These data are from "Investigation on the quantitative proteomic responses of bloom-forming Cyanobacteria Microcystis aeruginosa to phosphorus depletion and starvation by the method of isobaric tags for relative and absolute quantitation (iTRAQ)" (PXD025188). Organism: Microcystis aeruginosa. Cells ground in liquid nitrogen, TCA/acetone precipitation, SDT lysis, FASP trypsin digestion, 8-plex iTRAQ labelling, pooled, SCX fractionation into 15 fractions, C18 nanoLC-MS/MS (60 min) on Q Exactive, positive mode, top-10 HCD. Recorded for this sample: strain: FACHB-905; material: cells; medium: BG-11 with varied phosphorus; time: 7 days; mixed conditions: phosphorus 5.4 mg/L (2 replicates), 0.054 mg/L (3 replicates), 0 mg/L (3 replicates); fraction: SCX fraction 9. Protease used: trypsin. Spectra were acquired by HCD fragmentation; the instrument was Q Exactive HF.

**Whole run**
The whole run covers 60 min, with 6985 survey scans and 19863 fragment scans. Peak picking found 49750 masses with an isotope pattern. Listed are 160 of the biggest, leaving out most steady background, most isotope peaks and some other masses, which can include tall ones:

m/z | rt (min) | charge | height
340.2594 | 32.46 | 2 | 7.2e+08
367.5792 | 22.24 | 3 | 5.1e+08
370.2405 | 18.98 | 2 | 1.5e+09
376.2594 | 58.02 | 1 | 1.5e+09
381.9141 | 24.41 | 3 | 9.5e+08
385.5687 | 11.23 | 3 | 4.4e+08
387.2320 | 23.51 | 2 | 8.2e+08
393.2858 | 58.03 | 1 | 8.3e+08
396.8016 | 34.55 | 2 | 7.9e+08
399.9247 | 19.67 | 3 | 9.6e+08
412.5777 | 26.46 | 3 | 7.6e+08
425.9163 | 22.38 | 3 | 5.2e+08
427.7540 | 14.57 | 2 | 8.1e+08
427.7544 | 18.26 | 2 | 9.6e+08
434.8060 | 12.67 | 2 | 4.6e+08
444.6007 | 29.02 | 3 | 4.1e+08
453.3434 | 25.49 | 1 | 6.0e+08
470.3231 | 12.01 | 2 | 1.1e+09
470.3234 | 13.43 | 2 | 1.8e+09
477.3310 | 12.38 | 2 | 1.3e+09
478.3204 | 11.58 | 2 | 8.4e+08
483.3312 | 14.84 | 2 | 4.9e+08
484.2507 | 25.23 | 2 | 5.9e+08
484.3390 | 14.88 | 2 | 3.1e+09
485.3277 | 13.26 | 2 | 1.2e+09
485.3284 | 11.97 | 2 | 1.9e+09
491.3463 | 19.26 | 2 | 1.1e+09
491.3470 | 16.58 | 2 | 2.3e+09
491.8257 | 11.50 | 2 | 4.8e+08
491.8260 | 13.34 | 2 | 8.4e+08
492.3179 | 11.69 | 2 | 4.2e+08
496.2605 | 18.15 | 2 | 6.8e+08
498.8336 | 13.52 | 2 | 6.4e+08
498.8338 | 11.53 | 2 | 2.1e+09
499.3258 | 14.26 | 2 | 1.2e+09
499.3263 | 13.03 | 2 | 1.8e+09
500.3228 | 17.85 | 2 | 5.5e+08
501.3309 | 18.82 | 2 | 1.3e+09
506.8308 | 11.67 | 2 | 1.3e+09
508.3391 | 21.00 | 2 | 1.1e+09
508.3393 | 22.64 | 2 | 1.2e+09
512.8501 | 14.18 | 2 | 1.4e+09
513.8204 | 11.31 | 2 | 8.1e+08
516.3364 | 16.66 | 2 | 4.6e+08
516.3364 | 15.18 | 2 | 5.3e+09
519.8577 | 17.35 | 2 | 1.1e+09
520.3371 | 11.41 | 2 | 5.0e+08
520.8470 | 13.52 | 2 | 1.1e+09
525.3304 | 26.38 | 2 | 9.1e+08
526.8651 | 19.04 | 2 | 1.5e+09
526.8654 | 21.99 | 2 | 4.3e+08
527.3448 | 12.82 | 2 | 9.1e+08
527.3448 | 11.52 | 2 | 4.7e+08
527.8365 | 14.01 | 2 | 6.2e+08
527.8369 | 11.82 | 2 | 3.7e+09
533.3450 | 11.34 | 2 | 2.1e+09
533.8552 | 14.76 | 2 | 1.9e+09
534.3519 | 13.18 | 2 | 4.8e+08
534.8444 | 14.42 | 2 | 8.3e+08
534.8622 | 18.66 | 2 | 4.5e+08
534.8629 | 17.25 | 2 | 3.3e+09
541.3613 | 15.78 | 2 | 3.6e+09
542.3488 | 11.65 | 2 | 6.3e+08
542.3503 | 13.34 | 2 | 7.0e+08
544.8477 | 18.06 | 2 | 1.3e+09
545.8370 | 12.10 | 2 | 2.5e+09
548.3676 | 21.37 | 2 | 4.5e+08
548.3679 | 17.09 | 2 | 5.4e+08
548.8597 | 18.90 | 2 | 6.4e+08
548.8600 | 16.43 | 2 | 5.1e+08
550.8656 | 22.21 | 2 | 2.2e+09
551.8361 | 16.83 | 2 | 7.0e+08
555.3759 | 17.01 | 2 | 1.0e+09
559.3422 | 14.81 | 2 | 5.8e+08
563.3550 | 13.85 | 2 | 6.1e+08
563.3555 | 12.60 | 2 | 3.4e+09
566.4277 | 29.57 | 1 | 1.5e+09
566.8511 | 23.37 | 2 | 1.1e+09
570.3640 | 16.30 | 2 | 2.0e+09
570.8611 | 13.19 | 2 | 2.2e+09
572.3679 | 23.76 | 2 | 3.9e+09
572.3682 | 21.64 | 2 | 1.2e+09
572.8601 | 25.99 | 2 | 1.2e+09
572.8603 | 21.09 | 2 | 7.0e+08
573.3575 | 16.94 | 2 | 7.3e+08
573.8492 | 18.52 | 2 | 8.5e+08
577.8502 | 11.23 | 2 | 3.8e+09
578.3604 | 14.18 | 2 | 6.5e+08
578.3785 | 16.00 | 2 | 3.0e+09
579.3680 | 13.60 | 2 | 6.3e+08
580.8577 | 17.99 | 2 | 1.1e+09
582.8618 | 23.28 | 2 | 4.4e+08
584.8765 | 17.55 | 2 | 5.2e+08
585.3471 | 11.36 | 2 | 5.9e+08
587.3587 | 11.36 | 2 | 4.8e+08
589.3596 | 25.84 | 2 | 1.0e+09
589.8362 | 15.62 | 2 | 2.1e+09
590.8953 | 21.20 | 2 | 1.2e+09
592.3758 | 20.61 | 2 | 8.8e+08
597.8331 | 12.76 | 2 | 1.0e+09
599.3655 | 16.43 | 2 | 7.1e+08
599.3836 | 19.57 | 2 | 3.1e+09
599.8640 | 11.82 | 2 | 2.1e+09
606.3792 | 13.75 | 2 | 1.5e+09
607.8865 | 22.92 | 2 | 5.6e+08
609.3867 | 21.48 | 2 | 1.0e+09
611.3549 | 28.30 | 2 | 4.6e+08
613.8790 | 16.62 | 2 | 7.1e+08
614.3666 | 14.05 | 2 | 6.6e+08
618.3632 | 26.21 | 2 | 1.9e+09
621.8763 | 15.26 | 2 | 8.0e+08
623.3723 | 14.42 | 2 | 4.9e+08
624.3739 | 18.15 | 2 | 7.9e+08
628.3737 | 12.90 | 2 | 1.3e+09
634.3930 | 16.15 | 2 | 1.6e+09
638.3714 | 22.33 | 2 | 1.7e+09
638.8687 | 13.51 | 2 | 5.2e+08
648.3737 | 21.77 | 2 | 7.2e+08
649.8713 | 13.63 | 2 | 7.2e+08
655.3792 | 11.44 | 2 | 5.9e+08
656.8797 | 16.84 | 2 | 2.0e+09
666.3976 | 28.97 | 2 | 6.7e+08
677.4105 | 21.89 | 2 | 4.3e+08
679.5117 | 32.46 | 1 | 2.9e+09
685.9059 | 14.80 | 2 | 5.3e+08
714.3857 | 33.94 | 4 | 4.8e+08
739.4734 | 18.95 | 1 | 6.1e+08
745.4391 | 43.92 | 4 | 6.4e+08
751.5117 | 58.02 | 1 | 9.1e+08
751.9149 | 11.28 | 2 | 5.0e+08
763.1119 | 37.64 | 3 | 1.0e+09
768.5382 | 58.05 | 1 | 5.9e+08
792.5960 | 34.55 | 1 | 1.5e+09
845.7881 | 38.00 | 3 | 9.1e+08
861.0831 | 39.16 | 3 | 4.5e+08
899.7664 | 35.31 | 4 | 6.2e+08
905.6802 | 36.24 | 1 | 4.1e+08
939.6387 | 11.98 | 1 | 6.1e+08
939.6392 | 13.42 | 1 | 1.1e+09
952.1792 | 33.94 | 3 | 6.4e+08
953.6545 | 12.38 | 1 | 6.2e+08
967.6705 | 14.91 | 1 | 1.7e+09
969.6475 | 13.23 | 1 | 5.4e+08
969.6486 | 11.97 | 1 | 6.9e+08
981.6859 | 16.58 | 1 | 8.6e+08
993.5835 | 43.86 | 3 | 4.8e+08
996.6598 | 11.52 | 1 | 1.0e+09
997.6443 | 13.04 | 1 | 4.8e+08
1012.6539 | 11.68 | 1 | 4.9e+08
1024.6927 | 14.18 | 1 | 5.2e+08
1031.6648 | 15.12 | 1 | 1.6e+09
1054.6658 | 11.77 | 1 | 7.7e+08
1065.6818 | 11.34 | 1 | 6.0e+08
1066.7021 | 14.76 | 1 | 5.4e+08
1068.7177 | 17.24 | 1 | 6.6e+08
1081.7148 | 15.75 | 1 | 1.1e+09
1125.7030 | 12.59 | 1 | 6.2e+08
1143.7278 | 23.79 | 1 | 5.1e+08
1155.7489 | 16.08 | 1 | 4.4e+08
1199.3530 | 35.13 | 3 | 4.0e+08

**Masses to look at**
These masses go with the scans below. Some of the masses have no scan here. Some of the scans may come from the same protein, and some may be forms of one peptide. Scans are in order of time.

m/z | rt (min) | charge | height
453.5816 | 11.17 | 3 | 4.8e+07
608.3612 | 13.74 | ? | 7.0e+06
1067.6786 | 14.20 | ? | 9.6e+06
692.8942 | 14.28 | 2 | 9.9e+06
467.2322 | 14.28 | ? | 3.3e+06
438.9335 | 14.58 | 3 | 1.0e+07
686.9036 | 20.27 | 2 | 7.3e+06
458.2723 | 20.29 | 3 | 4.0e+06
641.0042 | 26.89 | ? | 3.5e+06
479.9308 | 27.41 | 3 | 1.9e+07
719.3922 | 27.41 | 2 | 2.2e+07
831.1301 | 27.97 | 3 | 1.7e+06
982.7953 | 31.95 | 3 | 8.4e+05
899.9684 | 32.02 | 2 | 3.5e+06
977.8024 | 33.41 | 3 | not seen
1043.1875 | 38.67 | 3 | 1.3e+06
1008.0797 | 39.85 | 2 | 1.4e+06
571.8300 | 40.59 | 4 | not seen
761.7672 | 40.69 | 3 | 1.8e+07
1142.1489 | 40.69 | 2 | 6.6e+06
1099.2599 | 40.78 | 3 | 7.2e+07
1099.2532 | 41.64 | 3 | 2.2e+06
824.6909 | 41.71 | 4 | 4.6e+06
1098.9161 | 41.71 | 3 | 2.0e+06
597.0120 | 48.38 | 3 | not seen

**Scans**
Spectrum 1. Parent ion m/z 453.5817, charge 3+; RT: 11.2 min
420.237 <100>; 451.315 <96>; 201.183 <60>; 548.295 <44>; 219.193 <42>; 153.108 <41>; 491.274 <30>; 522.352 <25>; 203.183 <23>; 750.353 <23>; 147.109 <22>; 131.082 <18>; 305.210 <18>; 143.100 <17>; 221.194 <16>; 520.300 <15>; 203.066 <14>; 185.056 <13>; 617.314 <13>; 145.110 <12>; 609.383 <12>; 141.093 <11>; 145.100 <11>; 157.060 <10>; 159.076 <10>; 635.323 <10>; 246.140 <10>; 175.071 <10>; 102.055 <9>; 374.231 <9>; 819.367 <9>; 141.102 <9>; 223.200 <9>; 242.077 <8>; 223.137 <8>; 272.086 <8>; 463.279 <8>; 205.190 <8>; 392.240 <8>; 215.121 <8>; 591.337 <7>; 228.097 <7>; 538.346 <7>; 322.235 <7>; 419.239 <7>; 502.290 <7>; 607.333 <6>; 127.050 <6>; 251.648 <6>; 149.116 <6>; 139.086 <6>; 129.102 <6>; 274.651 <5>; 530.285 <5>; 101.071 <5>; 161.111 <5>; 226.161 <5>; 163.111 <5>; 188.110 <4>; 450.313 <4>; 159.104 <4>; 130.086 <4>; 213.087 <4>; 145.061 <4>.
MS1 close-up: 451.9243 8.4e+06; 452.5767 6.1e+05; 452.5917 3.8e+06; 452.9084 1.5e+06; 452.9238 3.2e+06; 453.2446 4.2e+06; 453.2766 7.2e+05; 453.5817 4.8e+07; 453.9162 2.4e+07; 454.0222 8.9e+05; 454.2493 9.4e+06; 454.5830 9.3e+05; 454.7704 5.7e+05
Best candidate: (itraq8)-DAGETEK(itraq8) selected as M+1
Probability correct: 0.80
Lower-ranked matches: none found
Peaks accounted for:
420.237  b1
451.315  y1
548.295  b3
491.274  b2
305.210  intact tag
520.300  a3
102.055  imm(E)
463.279  a2
392.240  a1
530.285  b3-H2O
226.161  y1²⁺

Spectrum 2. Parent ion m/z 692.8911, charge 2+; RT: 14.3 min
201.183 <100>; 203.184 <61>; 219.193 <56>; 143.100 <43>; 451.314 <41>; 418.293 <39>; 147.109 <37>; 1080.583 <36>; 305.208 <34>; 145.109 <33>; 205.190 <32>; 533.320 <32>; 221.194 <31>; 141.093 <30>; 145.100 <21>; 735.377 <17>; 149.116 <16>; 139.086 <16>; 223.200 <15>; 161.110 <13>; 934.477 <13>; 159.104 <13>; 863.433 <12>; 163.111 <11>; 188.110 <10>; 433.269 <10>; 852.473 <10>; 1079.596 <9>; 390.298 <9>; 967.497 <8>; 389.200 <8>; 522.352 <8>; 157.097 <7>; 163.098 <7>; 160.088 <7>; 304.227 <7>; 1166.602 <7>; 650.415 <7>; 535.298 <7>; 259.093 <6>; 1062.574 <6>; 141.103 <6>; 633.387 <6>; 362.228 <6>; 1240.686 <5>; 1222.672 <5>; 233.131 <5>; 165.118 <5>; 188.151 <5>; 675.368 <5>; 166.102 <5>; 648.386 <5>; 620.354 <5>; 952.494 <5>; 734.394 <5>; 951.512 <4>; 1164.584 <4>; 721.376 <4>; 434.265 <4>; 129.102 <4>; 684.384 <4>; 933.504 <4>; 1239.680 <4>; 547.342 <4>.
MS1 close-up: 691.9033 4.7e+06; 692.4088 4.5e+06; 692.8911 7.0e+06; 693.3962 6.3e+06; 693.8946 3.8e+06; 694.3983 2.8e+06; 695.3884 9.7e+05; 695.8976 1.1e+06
Best candidate: (itraq8)-IN(deam)SDQAK(itraq8)
Probability correct: 0.99
Lower-ranked matches: none found
Peaks accounted for:
451.314  y1
418.293  b1
305.208  intact tag
533.320  b2
735.377  b4
934.477  b6
863.433  b5
852.473  y5
390.298  a1
967.497  y6
522.352  y2
650.415  y3
633.387  y3-NH3
620.354  b3
684.384  precursor-NH3²⁺

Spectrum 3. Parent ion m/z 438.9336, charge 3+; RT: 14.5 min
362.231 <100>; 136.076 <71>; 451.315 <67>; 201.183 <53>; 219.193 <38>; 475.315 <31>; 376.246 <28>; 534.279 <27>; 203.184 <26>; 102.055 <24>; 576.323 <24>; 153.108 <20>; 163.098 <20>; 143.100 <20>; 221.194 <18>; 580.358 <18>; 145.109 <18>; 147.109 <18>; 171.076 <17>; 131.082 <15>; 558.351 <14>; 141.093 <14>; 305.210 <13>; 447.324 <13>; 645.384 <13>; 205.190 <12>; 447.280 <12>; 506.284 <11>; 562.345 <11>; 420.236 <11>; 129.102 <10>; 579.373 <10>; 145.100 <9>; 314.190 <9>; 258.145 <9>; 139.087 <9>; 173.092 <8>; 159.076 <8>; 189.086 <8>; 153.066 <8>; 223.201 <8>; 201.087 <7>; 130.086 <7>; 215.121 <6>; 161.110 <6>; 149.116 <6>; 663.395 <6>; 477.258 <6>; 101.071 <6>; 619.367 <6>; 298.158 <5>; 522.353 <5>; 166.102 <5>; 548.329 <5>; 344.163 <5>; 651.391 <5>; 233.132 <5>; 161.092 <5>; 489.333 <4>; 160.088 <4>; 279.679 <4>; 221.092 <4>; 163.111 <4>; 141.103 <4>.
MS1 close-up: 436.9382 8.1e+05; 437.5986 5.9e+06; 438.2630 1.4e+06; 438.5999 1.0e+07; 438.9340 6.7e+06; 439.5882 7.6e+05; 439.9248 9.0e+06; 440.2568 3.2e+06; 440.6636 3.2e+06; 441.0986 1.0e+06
Best candidate: (itraq8)-GITSAEK(itraq8) selected as M+1
Probability correct: 0.98
Lower-ranked matches: none found
Peaks accounted for:
362.231  b1
451.315  y1
475.315  b2
102.055  imm(E)
580.358  y2
558.351  b3-H2O
305.210  intact tag
447.324  a2
645.384  b4-H2O
562.345  y2-H2O
420.236  y5²⁺
663.395  b4
651.391  y3

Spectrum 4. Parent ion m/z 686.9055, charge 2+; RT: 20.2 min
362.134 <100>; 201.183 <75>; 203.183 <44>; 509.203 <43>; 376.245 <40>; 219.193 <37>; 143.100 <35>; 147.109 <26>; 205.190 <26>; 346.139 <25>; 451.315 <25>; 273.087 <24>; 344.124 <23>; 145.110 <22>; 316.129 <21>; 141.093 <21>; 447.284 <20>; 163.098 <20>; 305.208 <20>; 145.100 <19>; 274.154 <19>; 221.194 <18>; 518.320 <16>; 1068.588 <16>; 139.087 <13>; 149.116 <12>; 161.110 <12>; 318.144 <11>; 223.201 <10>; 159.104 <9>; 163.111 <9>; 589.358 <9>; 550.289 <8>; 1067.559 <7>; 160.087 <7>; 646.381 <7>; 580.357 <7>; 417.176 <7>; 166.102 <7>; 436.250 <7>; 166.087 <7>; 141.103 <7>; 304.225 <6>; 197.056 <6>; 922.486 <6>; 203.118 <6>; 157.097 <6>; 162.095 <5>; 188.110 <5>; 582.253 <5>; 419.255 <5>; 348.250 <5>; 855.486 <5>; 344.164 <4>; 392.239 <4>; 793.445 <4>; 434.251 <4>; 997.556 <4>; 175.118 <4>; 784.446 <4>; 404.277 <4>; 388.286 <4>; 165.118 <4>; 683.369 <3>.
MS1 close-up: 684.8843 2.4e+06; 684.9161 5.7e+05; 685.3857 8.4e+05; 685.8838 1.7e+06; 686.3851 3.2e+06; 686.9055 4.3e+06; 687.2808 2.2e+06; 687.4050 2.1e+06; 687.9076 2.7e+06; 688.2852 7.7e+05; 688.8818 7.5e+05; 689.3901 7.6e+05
Best candidate: (itraq8)-AAAAGFEK(itraq8)
Probability correct: 0.99
Lower-ranked matches: none found
Peaks accounted for:
376.245  b1
451.315  y1
447.284  b2
305.208  intact tag
518.320  b3
589.358  b4
646.381  b5
580.357  y2
922.486  b7
348.250  a1
855.486  y5
793.445  b6
997.556  y7
784.446  y4

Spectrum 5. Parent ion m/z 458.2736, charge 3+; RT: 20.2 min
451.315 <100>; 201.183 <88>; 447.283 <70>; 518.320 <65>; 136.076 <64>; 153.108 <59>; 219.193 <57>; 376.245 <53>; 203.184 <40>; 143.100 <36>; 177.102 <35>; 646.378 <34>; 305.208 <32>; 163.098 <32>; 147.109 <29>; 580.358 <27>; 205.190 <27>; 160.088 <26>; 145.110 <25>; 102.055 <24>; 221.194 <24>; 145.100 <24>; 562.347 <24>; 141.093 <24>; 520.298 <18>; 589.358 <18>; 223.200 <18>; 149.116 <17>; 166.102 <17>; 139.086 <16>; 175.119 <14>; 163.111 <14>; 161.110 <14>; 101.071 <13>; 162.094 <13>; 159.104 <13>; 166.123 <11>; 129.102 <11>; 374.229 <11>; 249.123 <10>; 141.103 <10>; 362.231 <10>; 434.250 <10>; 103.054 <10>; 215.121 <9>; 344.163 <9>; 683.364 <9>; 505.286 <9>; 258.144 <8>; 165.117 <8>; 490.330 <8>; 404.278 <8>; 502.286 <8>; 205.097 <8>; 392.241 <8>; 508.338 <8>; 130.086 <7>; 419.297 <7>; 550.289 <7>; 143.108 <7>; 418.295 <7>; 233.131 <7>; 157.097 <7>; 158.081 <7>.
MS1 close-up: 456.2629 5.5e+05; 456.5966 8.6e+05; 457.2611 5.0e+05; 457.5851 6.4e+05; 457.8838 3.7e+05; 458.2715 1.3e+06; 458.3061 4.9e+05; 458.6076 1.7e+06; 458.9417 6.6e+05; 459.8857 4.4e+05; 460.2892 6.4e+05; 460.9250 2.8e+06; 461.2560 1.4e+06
The same neutral mass as scan 4, in a different charge state and at about the same time. Recurring here: that scan's b1, b2, b3, b4, b5, y1 and y2.
Best candidate: (itraq8)-AAAAGFEK(itraq8)
Probability correct: 0.99
Lower-ranked matches: none found
Peaks accounted for:
451.315  y1
447.283  b2
518.320  b3
376.245  b1
646.378  b5
305.208  intact tag
580.358  y2
102.055  imm(E)
562.347  y2-H2O
589.358  b4
490.330  a3

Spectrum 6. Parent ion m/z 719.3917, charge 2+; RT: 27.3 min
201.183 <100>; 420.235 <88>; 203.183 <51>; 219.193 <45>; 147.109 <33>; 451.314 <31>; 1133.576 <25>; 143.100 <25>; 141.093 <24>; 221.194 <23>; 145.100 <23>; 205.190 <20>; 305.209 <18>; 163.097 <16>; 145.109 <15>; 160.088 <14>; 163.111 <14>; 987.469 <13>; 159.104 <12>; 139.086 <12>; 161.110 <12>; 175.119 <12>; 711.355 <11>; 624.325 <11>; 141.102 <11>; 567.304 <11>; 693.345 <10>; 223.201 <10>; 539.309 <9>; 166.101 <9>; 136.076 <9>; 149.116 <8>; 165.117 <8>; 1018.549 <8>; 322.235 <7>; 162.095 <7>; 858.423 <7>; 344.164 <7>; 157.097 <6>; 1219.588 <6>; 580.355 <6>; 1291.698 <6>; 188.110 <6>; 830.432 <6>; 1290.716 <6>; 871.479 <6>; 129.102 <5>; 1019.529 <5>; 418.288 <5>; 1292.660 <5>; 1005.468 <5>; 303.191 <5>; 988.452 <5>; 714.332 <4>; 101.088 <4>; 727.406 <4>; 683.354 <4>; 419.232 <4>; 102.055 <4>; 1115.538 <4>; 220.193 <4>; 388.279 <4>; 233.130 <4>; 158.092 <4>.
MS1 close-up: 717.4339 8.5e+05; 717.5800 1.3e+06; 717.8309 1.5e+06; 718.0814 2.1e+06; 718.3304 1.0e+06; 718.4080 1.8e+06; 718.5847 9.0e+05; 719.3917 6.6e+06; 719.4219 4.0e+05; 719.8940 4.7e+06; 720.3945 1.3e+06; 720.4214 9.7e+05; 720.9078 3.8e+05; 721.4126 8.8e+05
Best candidate: (itraq8)-DFGSFEK(itraq8)
Probability correct: 0.98
Lower-ranked matches: none found
Peaks accounted for:
420.235  b1
451.314  y1
305.209  intact tag
987.469  b6
711.355  b4
624.325  b3
567.304  b2
693.345  b4-H2O
539.309  a2
1018.549  y6
858.423  b5
580.355  y2
830.432  a5
871.479  y5
102.055  imm(E)

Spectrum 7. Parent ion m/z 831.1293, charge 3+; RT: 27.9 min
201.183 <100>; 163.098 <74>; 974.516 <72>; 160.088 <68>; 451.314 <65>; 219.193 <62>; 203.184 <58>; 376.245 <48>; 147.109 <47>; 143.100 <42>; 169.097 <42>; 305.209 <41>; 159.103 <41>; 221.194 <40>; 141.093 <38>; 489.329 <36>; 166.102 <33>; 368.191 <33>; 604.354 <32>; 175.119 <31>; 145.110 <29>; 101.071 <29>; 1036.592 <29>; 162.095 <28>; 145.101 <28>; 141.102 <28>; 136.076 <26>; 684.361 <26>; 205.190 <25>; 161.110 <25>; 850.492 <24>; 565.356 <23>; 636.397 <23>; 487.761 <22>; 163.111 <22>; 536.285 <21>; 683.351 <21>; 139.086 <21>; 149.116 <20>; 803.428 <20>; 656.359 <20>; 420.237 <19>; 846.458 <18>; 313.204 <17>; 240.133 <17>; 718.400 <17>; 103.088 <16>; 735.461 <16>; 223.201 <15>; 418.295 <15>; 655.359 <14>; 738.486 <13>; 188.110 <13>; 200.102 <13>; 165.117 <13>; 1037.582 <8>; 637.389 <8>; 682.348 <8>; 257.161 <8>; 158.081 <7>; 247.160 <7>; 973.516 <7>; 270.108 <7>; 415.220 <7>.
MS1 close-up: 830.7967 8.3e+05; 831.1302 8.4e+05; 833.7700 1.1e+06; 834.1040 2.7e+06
Best candidate: (itraq8)-AIN(deam)NQQPAAQISVDVANK(itraq8) selected as M+1
Probability correct: 0.85
Lower-ranked matches: none found
Peaks accounted for:
974.516  b6
451.314  y1
376.245  b1
305.209  intact tag
489.329  b2
368.191  QPAA internal
604.354  b3
101.071  imm(Q)
1036.592  y7
850.492  y5
565.356  y2
636.397  y3
846.458  b5
240.133  PAA internal
718.400  b4
735.461  y4

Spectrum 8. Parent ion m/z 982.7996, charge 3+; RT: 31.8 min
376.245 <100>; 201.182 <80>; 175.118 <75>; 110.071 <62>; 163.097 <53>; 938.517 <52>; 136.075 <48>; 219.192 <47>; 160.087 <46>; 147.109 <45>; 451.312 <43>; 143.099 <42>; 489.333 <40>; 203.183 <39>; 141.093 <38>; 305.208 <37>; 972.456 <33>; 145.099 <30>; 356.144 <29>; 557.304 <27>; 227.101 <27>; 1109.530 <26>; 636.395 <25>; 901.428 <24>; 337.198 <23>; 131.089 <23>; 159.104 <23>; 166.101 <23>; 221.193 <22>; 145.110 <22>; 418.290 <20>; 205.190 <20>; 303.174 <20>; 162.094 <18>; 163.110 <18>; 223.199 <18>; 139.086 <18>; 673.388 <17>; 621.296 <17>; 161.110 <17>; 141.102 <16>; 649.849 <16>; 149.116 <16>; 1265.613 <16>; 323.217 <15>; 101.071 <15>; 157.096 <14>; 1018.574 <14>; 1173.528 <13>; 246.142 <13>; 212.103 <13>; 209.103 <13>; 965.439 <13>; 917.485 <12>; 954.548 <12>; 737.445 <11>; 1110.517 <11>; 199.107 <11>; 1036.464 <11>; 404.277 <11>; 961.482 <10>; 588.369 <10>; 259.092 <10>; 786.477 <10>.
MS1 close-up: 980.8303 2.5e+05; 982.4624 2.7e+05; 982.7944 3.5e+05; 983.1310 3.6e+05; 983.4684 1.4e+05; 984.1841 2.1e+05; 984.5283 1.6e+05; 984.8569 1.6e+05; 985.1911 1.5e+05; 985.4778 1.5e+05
Best candidate: (itraq8)-AIFTSNPEEYC(cam)GVHATQDALM(ox)DR selected as M+1
Probability correct: 0.90
Lower-ranked matches: none found
Peaks accounted for:
376.245  b1
175.118  y1
110.071  imm(H)
938.517  b6
136.075  imm(Y)
489.333  b2
305.208  intact tag
356.144  PEE internal
557.304  y5-CH4SO
1109.530  y10-CH4SO
636.395  b3
901.428  y8-CH4SO
621.296  y5
1265.613  y12-CH4SO
101.071  imm(Q)
1173.528  y10
965.439  y8
737.445  b4
1036.464  y9

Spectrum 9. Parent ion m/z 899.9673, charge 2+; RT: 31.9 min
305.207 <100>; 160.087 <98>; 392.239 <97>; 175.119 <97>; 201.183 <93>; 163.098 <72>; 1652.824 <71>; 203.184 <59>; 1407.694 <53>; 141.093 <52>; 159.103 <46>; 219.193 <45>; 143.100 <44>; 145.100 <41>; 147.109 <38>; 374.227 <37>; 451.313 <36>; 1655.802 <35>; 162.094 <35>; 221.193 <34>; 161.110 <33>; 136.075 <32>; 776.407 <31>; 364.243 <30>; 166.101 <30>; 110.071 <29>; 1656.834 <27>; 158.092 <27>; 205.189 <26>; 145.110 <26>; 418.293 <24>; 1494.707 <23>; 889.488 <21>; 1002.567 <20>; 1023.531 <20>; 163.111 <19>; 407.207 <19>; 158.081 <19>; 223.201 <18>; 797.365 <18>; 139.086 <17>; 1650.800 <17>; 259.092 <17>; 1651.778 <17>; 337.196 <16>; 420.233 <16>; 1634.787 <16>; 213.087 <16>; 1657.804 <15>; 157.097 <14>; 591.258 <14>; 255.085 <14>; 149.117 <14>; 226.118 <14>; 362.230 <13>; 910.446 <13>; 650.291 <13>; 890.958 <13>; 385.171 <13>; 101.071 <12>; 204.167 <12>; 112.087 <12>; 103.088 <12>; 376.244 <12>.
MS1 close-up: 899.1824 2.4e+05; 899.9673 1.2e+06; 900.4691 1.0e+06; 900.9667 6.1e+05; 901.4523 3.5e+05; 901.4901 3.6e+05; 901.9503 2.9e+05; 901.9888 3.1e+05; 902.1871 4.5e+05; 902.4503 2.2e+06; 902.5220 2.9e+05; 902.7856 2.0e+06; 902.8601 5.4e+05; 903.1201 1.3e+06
Best candidate: (itraq8)-SPTGEIIFGGETMR
Probability correct: 0.99
Lower-ranked matches: none found
Peaks accounted for:
392.239  b1
175.119  y1
1407.694  y13
776.407  b5
364.243  a1
158.092  y1-NH3
889.488  b6
1002.567  b7
1023.531  y9
407.207  y3
797.365  y7
910.446  y8
650.291  y6
890.958  precursor-H2O²⁺
385.171  PTGE internal
112.087  imm(R-NH3)

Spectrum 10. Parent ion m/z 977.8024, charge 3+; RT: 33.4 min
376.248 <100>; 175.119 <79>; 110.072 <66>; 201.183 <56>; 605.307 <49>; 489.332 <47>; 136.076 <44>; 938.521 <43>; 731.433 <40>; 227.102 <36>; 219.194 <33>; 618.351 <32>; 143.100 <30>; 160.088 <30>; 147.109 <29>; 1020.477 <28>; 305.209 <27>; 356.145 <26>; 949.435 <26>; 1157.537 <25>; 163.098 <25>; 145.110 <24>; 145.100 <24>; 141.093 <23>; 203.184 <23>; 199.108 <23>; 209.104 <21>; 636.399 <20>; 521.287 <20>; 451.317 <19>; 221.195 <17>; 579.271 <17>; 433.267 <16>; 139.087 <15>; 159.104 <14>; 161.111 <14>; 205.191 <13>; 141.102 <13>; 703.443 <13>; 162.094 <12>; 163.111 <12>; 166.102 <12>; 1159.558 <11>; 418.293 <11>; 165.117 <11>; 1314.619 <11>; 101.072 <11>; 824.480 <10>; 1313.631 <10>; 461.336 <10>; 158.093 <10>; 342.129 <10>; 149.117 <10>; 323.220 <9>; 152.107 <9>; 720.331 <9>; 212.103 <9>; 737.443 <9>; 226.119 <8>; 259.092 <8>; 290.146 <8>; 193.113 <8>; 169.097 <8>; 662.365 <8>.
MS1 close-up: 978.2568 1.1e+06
Best candidate: (itraq8)-AIFTSNPEEYC(cam)GVHATQDALMDR selected as M+2
Probability correct: 0.99
Lower-ranked matches: none found
Peaks accounted for:
376.248  b1
175.119  y1
110.072  imm(H)
605.307  y5
489.332  b2
136.076  imm(Y)
938.521  b6
227.102  PE internal
1020.477  y9
356.145  PEE internal
949.435  y8
1157.537  y10
199.108  PE-CO internal
209.104  HA internal
636.399  b3
579.271  y10²⁺
101.072  imm(Q)
824.480  b5
1313.631  y12
461.336  a2
158.093  y1-NH3
720.331  y6
212.103  NP internal
737.443  b4
259.092  EE internal
290.146  y2

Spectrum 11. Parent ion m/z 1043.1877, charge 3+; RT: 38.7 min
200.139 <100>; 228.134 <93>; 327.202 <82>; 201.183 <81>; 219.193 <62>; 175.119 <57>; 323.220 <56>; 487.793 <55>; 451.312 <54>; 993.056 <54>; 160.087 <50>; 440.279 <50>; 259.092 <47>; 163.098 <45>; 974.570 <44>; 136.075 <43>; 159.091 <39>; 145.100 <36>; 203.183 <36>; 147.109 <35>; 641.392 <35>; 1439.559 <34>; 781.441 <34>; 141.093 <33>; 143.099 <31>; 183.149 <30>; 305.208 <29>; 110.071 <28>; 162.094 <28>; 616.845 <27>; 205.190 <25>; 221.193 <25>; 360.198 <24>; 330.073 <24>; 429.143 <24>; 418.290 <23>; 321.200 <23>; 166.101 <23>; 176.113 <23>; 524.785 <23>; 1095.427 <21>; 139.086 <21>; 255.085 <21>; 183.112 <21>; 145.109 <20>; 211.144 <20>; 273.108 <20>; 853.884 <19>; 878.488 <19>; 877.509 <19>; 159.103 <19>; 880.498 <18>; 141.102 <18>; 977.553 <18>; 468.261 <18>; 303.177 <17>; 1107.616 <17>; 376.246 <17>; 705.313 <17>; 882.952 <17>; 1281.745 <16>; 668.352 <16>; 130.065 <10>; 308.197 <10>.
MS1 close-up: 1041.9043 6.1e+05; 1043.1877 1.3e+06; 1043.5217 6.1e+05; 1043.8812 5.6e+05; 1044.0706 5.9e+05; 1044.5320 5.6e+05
Best candidate: (itraq8)-NLVIAYEPIWAIGTGETC(cam)ESEEANR selected as M+1
Probability correct: 0.50
Lower-ranked matches: none found
Peaks accounted for:
175.119  y1
136.075  imm(Y)
159.091  imm(W)
1439.559  y13
305.208  intact tag
360.198  y3
1095.427  y9
1107.616  b7
705.313  y6

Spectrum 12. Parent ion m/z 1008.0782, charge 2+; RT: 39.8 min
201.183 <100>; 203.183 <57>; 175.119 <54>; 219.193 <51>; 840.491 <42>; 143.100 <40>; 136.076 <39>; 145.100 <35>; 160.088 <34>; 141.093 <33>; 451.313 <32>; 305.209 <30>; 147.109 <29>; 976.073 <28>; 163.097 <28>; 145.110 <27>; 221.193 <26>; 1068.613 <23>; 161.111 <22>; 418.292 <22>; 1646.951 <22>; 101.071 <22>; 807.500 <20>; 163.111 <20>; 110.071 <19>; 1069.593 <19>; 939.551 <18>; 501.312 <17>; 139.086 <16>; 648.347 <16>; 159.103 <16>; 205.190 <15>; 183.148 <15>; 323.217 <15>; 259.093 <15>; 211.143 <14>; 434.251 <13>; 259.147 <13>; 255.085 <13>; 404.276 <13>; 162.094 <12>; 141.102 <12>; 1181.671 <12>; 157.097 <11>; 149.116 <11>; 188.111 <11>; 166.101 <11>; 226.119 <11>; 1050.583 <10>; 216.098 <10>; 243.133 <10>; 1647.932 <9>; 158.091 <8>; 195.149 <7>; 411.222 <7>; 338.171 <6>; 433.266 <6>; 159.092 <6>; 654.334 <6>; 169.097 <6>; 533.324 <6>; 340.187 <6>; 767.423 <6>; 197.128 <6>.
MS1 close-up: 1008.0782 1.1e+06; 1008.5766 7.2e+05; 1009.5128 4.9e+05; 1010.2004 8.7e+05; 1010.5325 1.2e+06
Best candidate: (ac)-MLDK(itraq8)IEVPIEAIAAR
Probability correct: 0.99
Lower-ranked matches: none found
Peaks accounted for:
175.119  y1
840.491  y8
305.209  intact tag
1068.613  y10
807.500  y12²⁺
939.551  y9
501.312  y5
259.147  a2
1181.671  y11
1050.583  y10-H2O
158.091  y1-NH3

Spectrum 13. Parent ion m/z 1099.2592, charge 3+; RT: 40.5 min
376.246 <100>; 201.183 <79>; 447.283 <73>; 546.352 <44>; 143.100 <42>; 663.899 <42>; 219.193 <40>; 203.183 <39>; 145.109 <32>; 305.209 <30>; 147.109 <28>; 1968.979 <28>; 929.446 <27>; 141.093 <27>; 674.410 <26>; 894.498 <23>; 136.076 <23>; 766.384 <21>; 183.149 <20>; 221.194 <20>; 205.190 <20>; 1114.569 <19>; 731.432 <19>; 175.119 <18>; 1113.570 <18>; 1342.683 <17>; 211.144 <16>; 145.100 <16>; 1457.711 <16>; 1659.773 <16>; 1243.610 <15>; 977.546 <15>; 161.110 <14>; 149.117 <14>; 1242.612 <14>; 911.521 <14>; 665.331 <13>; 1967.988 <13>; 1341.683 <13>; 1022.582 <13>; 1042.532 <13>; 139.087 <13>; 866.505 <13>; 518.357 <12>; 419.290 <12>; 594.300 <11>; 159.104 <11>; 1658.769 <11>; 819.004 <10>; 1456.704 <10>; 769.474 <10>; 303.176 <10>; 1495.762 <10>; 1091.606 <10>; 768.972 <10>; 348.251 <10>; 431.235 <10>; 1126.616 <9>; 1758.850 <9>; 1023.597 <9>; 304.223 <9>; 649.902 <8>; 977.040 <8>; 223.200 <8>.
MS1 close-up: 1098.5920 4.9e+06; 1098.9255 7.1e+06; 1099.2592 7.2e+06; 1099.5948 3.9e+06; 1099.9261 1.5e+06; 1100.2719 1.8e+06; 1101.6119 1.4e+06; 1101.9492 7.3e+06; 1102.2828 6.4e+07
Best candidate: (itraq8)-AAVQ(deam)GYK(itraq8)PIVSDDVEALYTAYQAGR selected as M+1
Probability correct: 0.85
Lower-ranked matches: none found
Peaks accounted for:
376.246  b1
447.283  b2
546.352  b3
1968.979  y18 13C
929.446  y8
136.076  imm(Y)
766.384  y7
183.149  PI-CO internal
1114.569  y10 13C
175.119  y1
1113.570  y10
1342.683  y12 13C
211.144  PI internal
1457.711  y13 13C
1659.773  y15 13C
1243.610  y11 13C
977.546  b13²⁺
1242.612  y11
911.521  b12-NH3²⁺
665.331  y6
1967.988  y18
1341.683  y12
1042.532  y9
518.357  a3
419.290  a2
594.300  y5
1658.769  y15
819.004  b10²⁺
1456.704  y13
769.474  b9²⁺
303.176  y3
1091.606  b15²⁺
348.251  a1
431.235  y4

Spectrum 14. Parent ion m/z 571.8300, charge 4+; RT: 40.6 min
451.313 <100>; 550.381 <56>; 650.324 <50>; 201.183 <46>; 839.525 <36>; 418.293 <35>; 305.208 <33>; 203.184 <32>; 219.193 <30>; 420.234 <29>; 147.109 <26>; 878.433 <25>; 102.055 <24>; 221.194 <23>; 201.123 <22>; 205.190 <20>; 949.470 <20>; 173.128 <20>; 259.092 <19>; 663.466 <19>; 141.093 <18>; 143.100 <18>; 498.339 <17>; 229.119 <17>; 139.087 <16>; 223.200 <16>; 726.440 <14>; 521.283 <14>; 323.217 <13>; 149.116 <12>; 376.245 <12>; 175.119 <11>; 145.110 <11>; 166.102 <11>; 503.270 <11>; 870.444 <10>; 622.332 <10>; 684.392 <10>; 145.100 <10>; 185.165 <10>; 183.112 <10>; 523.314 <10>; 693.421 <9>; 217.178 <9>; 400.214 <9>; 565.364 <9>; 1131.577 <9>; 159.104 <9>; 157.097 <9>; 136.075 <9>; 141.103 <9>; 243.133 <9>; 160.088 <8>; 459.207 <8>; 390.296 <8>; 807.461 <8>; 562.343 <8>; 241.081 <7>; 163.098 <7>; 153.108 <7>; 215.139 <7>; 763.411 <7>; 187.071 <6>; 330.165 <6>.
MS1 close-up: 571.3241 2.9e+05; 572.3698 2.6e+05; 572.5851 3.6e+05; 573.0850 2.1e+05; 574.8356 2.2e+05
Best candidate: (itraq8)-DTELDALSLEEVIVK(itraq8) selected as M+2
Probability correct: 0.99
Lower-ranked matches: none found
Peaks accounted for:
451.313  y1
550.381  y2
650.324  b3
305.208  intact tag
420.234  b1
878.433  b5
102.055  imm(E)
949.470  b6
663.466  y3
521.283  b2
503.270  b2-H2O
622.332  a3
1131.577  b8-H2O
459.207  TELD internal
763.411  b4
330.165  SLE internal

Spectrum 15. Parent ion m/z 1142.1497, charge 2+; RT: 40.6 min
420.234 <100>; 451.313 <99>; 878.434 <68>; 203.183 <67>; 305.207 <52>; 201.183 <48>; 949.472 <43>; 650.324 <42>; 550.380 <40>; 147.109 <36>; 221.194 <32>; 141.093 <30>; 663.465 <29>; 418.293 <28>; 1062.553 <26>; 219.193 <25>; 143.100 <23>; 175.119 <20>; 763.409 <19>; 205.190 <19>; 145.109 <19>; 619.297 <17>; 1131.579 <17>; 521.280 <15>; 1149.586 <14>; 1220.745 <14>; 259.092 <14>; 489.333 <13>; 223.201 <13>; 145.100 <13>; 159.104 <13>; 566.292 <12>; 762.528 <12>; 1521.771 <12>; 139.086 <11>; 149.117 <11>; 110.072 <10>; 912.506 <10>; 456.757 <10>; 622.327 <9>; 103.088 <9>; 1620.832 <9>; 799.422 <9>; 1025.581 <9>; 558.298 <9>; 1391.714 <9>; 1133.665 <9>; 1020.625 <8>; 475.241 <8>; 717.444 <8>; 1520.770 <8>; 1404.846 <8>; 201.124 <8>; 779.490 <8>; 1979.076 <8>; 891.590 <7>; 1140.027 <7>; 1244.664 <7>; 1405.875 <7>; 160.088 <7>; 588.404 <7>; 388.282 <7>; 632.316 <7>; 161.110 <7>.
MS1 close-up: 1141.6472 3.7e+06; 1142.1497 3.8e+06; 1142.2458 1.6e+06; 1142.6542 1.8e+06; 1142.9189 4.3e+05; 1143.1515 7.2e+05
Best candidate: (itraq8)-DTELDALSLEEVIVK(itraq8) selected as M+1
Probability correct: 0.99
Lower-ranked matches: none found
Peaks accounted for:
420.234  b1
451.313  y1
878.434  b5
949.472  b6
650.324  b3
550.380  y2
663.465  y3
1062.553  b7
763.409  b4
1131.579  b8-H2O
521.280  b2
1149.586  b8
1220.745  y8
259.092  EE internal
762.528  y4
1521.771  b11 13C
622.327  a3
1391.714  b10
1020.625  y6
1520.770  b11
1404.846  y10
891.590  y5
1244.664  b9-H2O
632.316  b3-H2O

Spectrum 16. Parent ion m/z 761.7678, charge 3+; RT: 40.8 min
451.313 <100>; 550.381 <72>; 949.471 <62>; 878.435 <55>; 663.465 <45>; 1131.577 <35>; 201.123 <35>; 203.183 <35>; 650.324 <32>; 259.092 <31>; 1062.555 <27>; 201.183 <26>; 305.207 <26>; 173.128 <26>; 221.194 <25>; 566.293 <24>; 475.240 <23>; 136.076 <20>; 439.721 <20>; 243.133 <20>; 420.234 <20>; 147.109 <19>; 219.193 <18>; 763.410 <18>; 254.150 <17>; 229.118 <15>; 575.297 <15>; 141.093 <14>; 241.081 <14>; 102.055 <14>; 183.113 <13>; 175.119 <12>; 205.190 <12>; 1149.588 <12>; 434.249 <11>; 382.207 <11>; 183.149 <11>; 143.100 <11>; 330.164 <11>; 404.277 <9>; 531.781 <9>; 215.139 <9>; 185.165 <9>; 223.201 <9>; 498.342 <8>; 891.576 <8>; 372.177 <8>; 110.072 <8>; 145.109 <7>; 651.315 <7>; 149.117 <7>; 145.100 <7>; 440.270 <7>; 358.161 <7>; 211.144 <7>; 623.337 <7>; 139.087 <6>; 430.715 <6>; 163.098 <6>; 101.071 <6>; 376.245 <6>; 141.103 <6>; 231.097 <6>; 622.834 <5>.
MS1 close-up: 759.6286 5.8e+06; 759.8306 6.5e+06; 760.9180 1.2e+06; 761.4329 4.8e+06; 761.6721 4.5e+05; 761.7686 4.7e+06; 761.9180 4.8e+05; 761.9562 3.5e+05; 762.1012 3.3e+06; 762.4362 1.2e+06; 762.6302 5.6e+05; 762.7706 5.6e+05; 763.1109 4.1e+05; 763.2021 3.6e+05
Best candidate: (itraq8)-DTELDALSLEEVIVK(itraq8) selected as M+1
Probability correct: 0.99
Lower-ranked matches: none found
Peaks accounted for:
451.313  y1
550.381  y2
949.471  b6
878.435  b5
663.465  y3
1131.577  b8-H2O
201.123  LS internal
650.324  b3
259.092  EE internal
1062.555  b7
173.128  LS-CO internal
243.133  EL internal
420.234  b1
763.410  b4
229.118  LD internal
241.081  EE-H2O internal
102.055  imm(E)
183.113  LS-H2O internal
1149.588  b8
330.164  SLE internal
215.139  EL-CO internal
891.576  y5
372.177  LEE internal
358.161  ELD internal
231.097  TE internal

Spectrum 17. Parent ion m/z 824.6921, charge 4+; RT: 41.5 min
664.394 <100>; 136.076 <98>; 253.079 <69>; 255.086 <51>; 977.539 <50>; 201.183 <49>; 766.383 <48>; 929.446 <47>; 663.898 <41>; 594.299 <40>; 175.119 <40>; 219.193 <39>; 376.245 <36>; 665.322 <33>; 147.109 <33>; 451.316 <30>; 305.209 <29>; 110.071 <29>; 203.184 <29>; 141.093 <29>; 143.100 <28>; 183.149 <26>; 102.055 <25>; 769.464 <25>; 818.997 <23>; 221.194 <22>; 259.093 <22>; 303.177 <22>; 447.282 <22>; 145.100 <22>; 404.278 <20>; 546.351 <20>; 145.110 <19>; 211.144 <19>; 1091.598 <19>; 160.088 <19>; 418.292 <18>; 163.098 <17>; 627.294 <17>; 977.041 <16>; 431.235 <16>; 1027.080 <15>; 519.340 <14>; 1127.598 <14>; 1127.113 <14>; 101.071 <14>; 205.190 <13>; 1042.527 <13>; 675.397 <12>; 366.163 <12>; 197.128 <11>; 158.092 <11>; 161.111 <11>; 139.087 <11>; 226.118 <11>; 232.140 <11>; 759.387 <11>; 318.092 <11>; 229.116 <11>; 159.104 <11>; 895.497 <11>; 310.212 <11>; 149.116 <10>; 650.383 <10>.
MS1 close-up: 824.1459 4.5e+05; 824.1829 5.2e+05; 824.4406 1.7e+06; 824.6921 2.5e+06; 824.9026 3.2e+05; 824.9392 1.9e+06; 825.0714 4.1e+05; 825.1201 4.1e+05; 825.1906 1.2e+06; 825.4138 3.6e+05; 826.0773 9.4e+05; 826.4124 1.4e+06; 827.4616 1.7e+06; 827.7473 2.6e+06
Best candidate: (itraq8)-AAVQ(deam)GYK(itraq8)PIVSDDVEALYTAYQAGR selected as M+1
Probability correct: 0.90
Lower-ranked matches: none found
Peaks accounted for:
664.394  b7²⁺
136.076  imm(Y)
977.539  b13²⁺
766.383  y7
929.446  y8
594.299  y5
175.119  y1
183.149  PI-CO internal
102.055  imm(E)
769.464  b9²⁺
818.997  b10²⁺
303.177  y3
447.282  b2
546.351  b3
211.144  PI internal
1091.598  b15²⁺
627.294  PIVSDD internal
431.235  y4
1027.080  b14²⁺
1127.113  b16²⁺
101.071  imm(Q)
1042.527  y9
675.397  b4
158.092  y1-NH3
232.140  y2
318.092  SDD internal
229.116  VQ(deam) internal
310.212  PIV internal

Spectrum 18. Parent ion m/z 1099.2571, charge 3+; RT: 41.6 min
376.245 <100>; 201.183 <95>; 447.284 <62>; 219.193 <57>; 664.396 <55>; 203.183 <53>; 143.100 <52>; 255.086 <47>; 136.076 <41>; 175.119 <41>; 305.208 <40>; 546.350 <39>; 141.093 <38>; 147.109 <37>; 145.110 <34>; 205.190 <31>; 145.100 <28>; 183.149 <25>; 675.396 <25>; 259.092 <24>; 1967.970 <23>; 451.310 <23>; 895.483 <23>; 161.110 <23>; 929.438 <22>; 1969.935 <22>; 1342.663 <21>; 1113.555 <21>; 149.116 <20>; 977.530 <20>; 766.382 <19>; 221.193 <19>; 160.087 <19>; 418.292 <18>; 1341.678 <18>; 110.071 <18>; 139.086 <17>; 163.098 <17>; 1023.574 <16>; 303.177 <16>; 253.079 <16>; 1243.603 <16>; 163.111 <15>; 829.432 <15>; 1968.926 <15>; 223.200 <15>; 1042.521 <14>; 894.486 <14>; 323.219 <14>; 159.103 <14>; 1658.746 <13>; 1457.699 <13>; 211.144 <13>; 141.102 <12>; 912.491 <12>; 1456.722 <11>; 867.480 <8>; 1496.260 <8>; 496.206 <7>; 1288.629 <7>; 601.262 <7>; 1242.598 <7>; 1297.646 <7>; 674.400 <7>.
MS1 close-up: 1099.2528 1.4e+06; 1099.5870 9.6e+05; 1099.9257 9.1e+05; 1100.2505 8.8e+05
Best candidate: (itraq8)-AAVQ(deam)GYK(itraq8)PIVSDDVEALYTAYQAGR selected as M+1
Probability correct: 0.90
Lower-ranked matches: none found
Peaks accounted for:
376.245  b1
447.284  b2
664.396  b7²⁺
136.076  imm(Y)
175.119  y1
546.350  b3
675.396  b4
1967.970  y18
895.483  b6
929.438  y8
1113.555  y10
977.530  b13²⁺
766.382  y7
1341.678  y12
303.177  y3
1243.603  y11 13C
1042.521  y9
1658.746  y15
1456.722  y13
867.480  a6
1242.598  y11

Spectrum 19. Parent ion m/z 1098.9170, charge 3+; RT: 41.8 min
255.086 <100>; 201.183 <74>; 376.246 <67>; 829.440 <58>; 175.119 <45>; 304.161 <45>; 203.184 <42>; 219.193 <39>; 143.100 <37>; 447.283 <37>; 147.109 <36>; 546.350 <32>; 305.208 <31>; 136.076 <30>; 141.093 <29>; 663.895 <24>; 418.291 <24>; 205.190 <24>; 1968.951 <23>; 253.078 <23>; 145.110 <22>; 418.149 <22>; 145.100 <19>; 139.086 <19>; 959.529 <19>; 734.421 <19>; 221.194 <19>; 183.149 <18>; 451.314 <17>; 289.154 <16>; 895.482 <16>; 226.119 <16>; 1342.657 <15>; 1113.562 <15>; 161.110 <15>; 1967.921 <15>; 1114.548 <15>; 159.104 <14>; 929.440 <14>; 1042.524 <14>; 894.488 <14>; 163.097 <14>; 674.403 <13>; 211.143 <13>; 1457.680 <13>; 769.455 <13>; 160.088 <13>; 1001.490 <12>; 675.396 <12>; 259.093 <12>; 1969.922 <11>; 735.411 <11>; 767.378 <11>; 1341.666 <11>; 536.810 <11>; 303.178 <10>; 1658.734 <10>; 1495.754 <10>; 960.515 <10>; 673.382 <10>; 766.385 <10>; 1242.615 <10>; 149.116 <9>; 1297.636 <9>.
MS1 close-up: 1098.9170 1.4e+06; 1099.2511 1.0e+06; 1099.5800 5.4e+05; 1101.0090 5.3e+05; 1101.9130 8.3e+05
Best candidate: unassigned

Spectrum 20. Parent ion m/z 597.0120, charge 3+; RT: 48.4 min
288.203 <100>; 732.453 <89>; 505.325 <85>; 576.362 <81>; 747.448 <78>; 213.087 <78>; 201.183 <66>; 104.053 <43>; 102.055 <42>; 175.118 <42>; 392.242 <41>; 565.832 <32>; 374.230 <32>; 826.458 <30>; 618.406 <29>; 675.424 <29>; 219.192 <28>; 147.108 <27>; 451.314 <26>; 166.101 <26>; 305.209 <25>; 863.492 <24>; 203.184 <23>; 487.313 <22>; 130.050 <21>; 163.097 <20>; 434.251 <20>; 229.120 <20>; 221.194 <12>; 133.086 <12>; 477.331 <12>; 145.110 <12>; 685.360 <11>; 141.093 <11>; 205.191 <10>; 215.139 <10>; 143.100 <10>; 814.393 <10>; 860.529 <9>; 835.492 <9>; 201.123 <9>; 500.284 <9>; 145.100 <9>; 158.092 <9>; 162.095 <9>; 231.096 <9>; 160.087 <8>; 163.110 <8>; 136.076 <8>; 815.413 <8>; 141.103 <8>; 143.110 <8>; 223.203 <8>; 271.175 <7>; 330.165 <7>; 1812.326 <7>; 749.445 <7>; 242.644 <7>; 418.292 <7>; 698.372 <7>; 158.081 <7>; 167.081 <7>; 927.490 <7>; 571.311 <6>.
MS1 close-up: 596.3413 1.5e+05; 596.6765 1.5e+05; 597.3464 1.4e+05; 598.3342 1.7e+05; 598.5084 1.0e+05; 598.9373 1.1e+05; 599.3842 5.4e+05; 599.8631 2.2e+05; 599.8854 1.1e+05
Best candidate: (itraq8)-SLLELLENAPDLR selected as M+2
Probability correct: 0.99
Lower-ranked matches: none found
Peaks accounted for:
288.203  y2
505.325  b2
747.448  b4
102.055  imm(E)
175.118  y1
392.242  b1
618.406  b3
305.209  intact tag
487.313  b2-H2O
477.331  a2
685.360  y6
814.393  y7
860.529  b5
500.284  y4
158.092  y1-NH3
271.175  y2-NH3
927.490  y8
571.311  y5

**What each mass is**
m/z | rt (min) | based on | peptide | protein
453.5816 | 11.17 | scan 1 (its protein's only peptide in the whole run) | (itraq8)-DAGETEK(itraq8) selected as M+1 (uncertain) | tpi, if the peptide is right (rests on one peptide)
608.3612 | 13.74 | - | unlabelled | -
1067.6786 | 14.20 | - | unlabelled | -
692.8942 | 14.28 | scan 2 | (itraq8)-IN(deam)SDQAK(itraq8) | Phasin family protein (B0JGJ3)
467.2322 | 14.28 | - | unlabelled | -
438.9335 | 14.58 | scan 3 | (itraq8)-GITSAEK(itraq8) selected as M+1 | tsf
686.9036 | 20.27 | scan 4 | (itraq8)-AAAAGFEK(itraq8) | psbC
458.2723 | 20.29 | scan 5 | (itraq8)-AAAAGFEK(itraq8) | psbC
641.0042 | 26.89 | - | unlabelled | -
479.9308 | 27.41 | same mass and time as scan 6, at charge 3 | (itraq8)-DFGSFEK(itraq8) | sodB
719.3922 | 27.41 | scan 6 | (itraq8)-DFGSFEK(itraq8) | sodB
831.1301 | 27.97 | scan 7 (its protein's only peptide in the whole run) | (itraq8)-AIN(deam)NQQPAAQISVDVANK(itraq8) selected as M+1 | HMA domain-containing protein (B0JWF1) (rests on one peptide)
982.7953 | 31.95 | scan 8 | (itraq8)-AIFTSNPEEYC(cam)GVHATQDALM(ox)DR selected as M+1 | gvpN
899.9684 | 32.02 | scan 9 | (itraq8)-SPTGEIIFGGETMR | psbC
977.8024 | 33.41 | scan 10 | (itraq8)-AIFTSNPEEYC(cam)GVHATQDALMDR selected as M+2 | gvpN
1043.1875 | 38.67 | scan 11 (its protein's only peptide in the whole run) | (itraq8)-NLVIAYEPIWAIGTGETC(cam)ESEEANR selected as M+1 (uncertain) | tpi, if the peptide is right (rests on one peptide)
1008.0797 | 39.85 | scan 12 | (ac)-MLDK(itraq8)IEVPIEAIAAR | eno
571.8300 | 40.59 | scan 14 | (itraq8)-DTELDALSLEEVIVK(itraq8) selected as M+2 | sodB
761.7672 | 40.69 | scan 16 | (itraq8)-DTELDALSLEEVIVK(itraq8) selected as M+1 | sodB
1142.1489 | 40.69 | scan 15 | (itraq8)-DTELDALSLEEVIVK(itraq8) selected as M+1 | sodB
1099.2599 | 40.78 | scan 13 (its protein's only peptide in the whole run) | (itraq8)-AAVQ(deam)GYK(itraq8)PIVSDDVEALYTAYQAGR selected as M+1 | Amino acid transport system substrate-binding protein (B0JHW8) (rests on one peptide)
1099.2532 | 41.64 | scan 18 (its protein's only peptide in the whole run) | (itraq8)-AAVQ(deam)GYK(itraq8)PIVSDDVEALYTAYQAGR selected as M+1 | Amino acid transport system substrate-binding protein (B0JHW8) (rests on one peptide)
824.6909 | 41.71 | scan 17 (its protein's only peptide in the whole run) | (itraq8)-AAVQ(deam)GYK(itraq8)PIVSDDVEALYTAYQAGR selected as M+1 | Amino acid transport system substrate-binding protein (B0JHW8) (rests on one peptide)
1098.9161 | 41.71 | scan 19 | unlabelled | -
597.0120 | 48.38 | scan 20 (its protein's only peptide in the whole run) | (itraq8)-SLLELLENAPDLR selected as M+2 | atpH (rests on one peptide)

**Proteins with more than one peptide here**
- Scans 4, 5 and 9: 2 peptides of Photosystem II CP43 reaction center protein (psbC, B0JR68). These scans cover residues 331-344 and 437-444 of its 460 residues.
- Scans 6, 14, 15 and 16: 2 peptides of Superoxide dismutase (sodB, B0JGF5). These scans cover residues 45-59 and 105-111 of its 199 residues.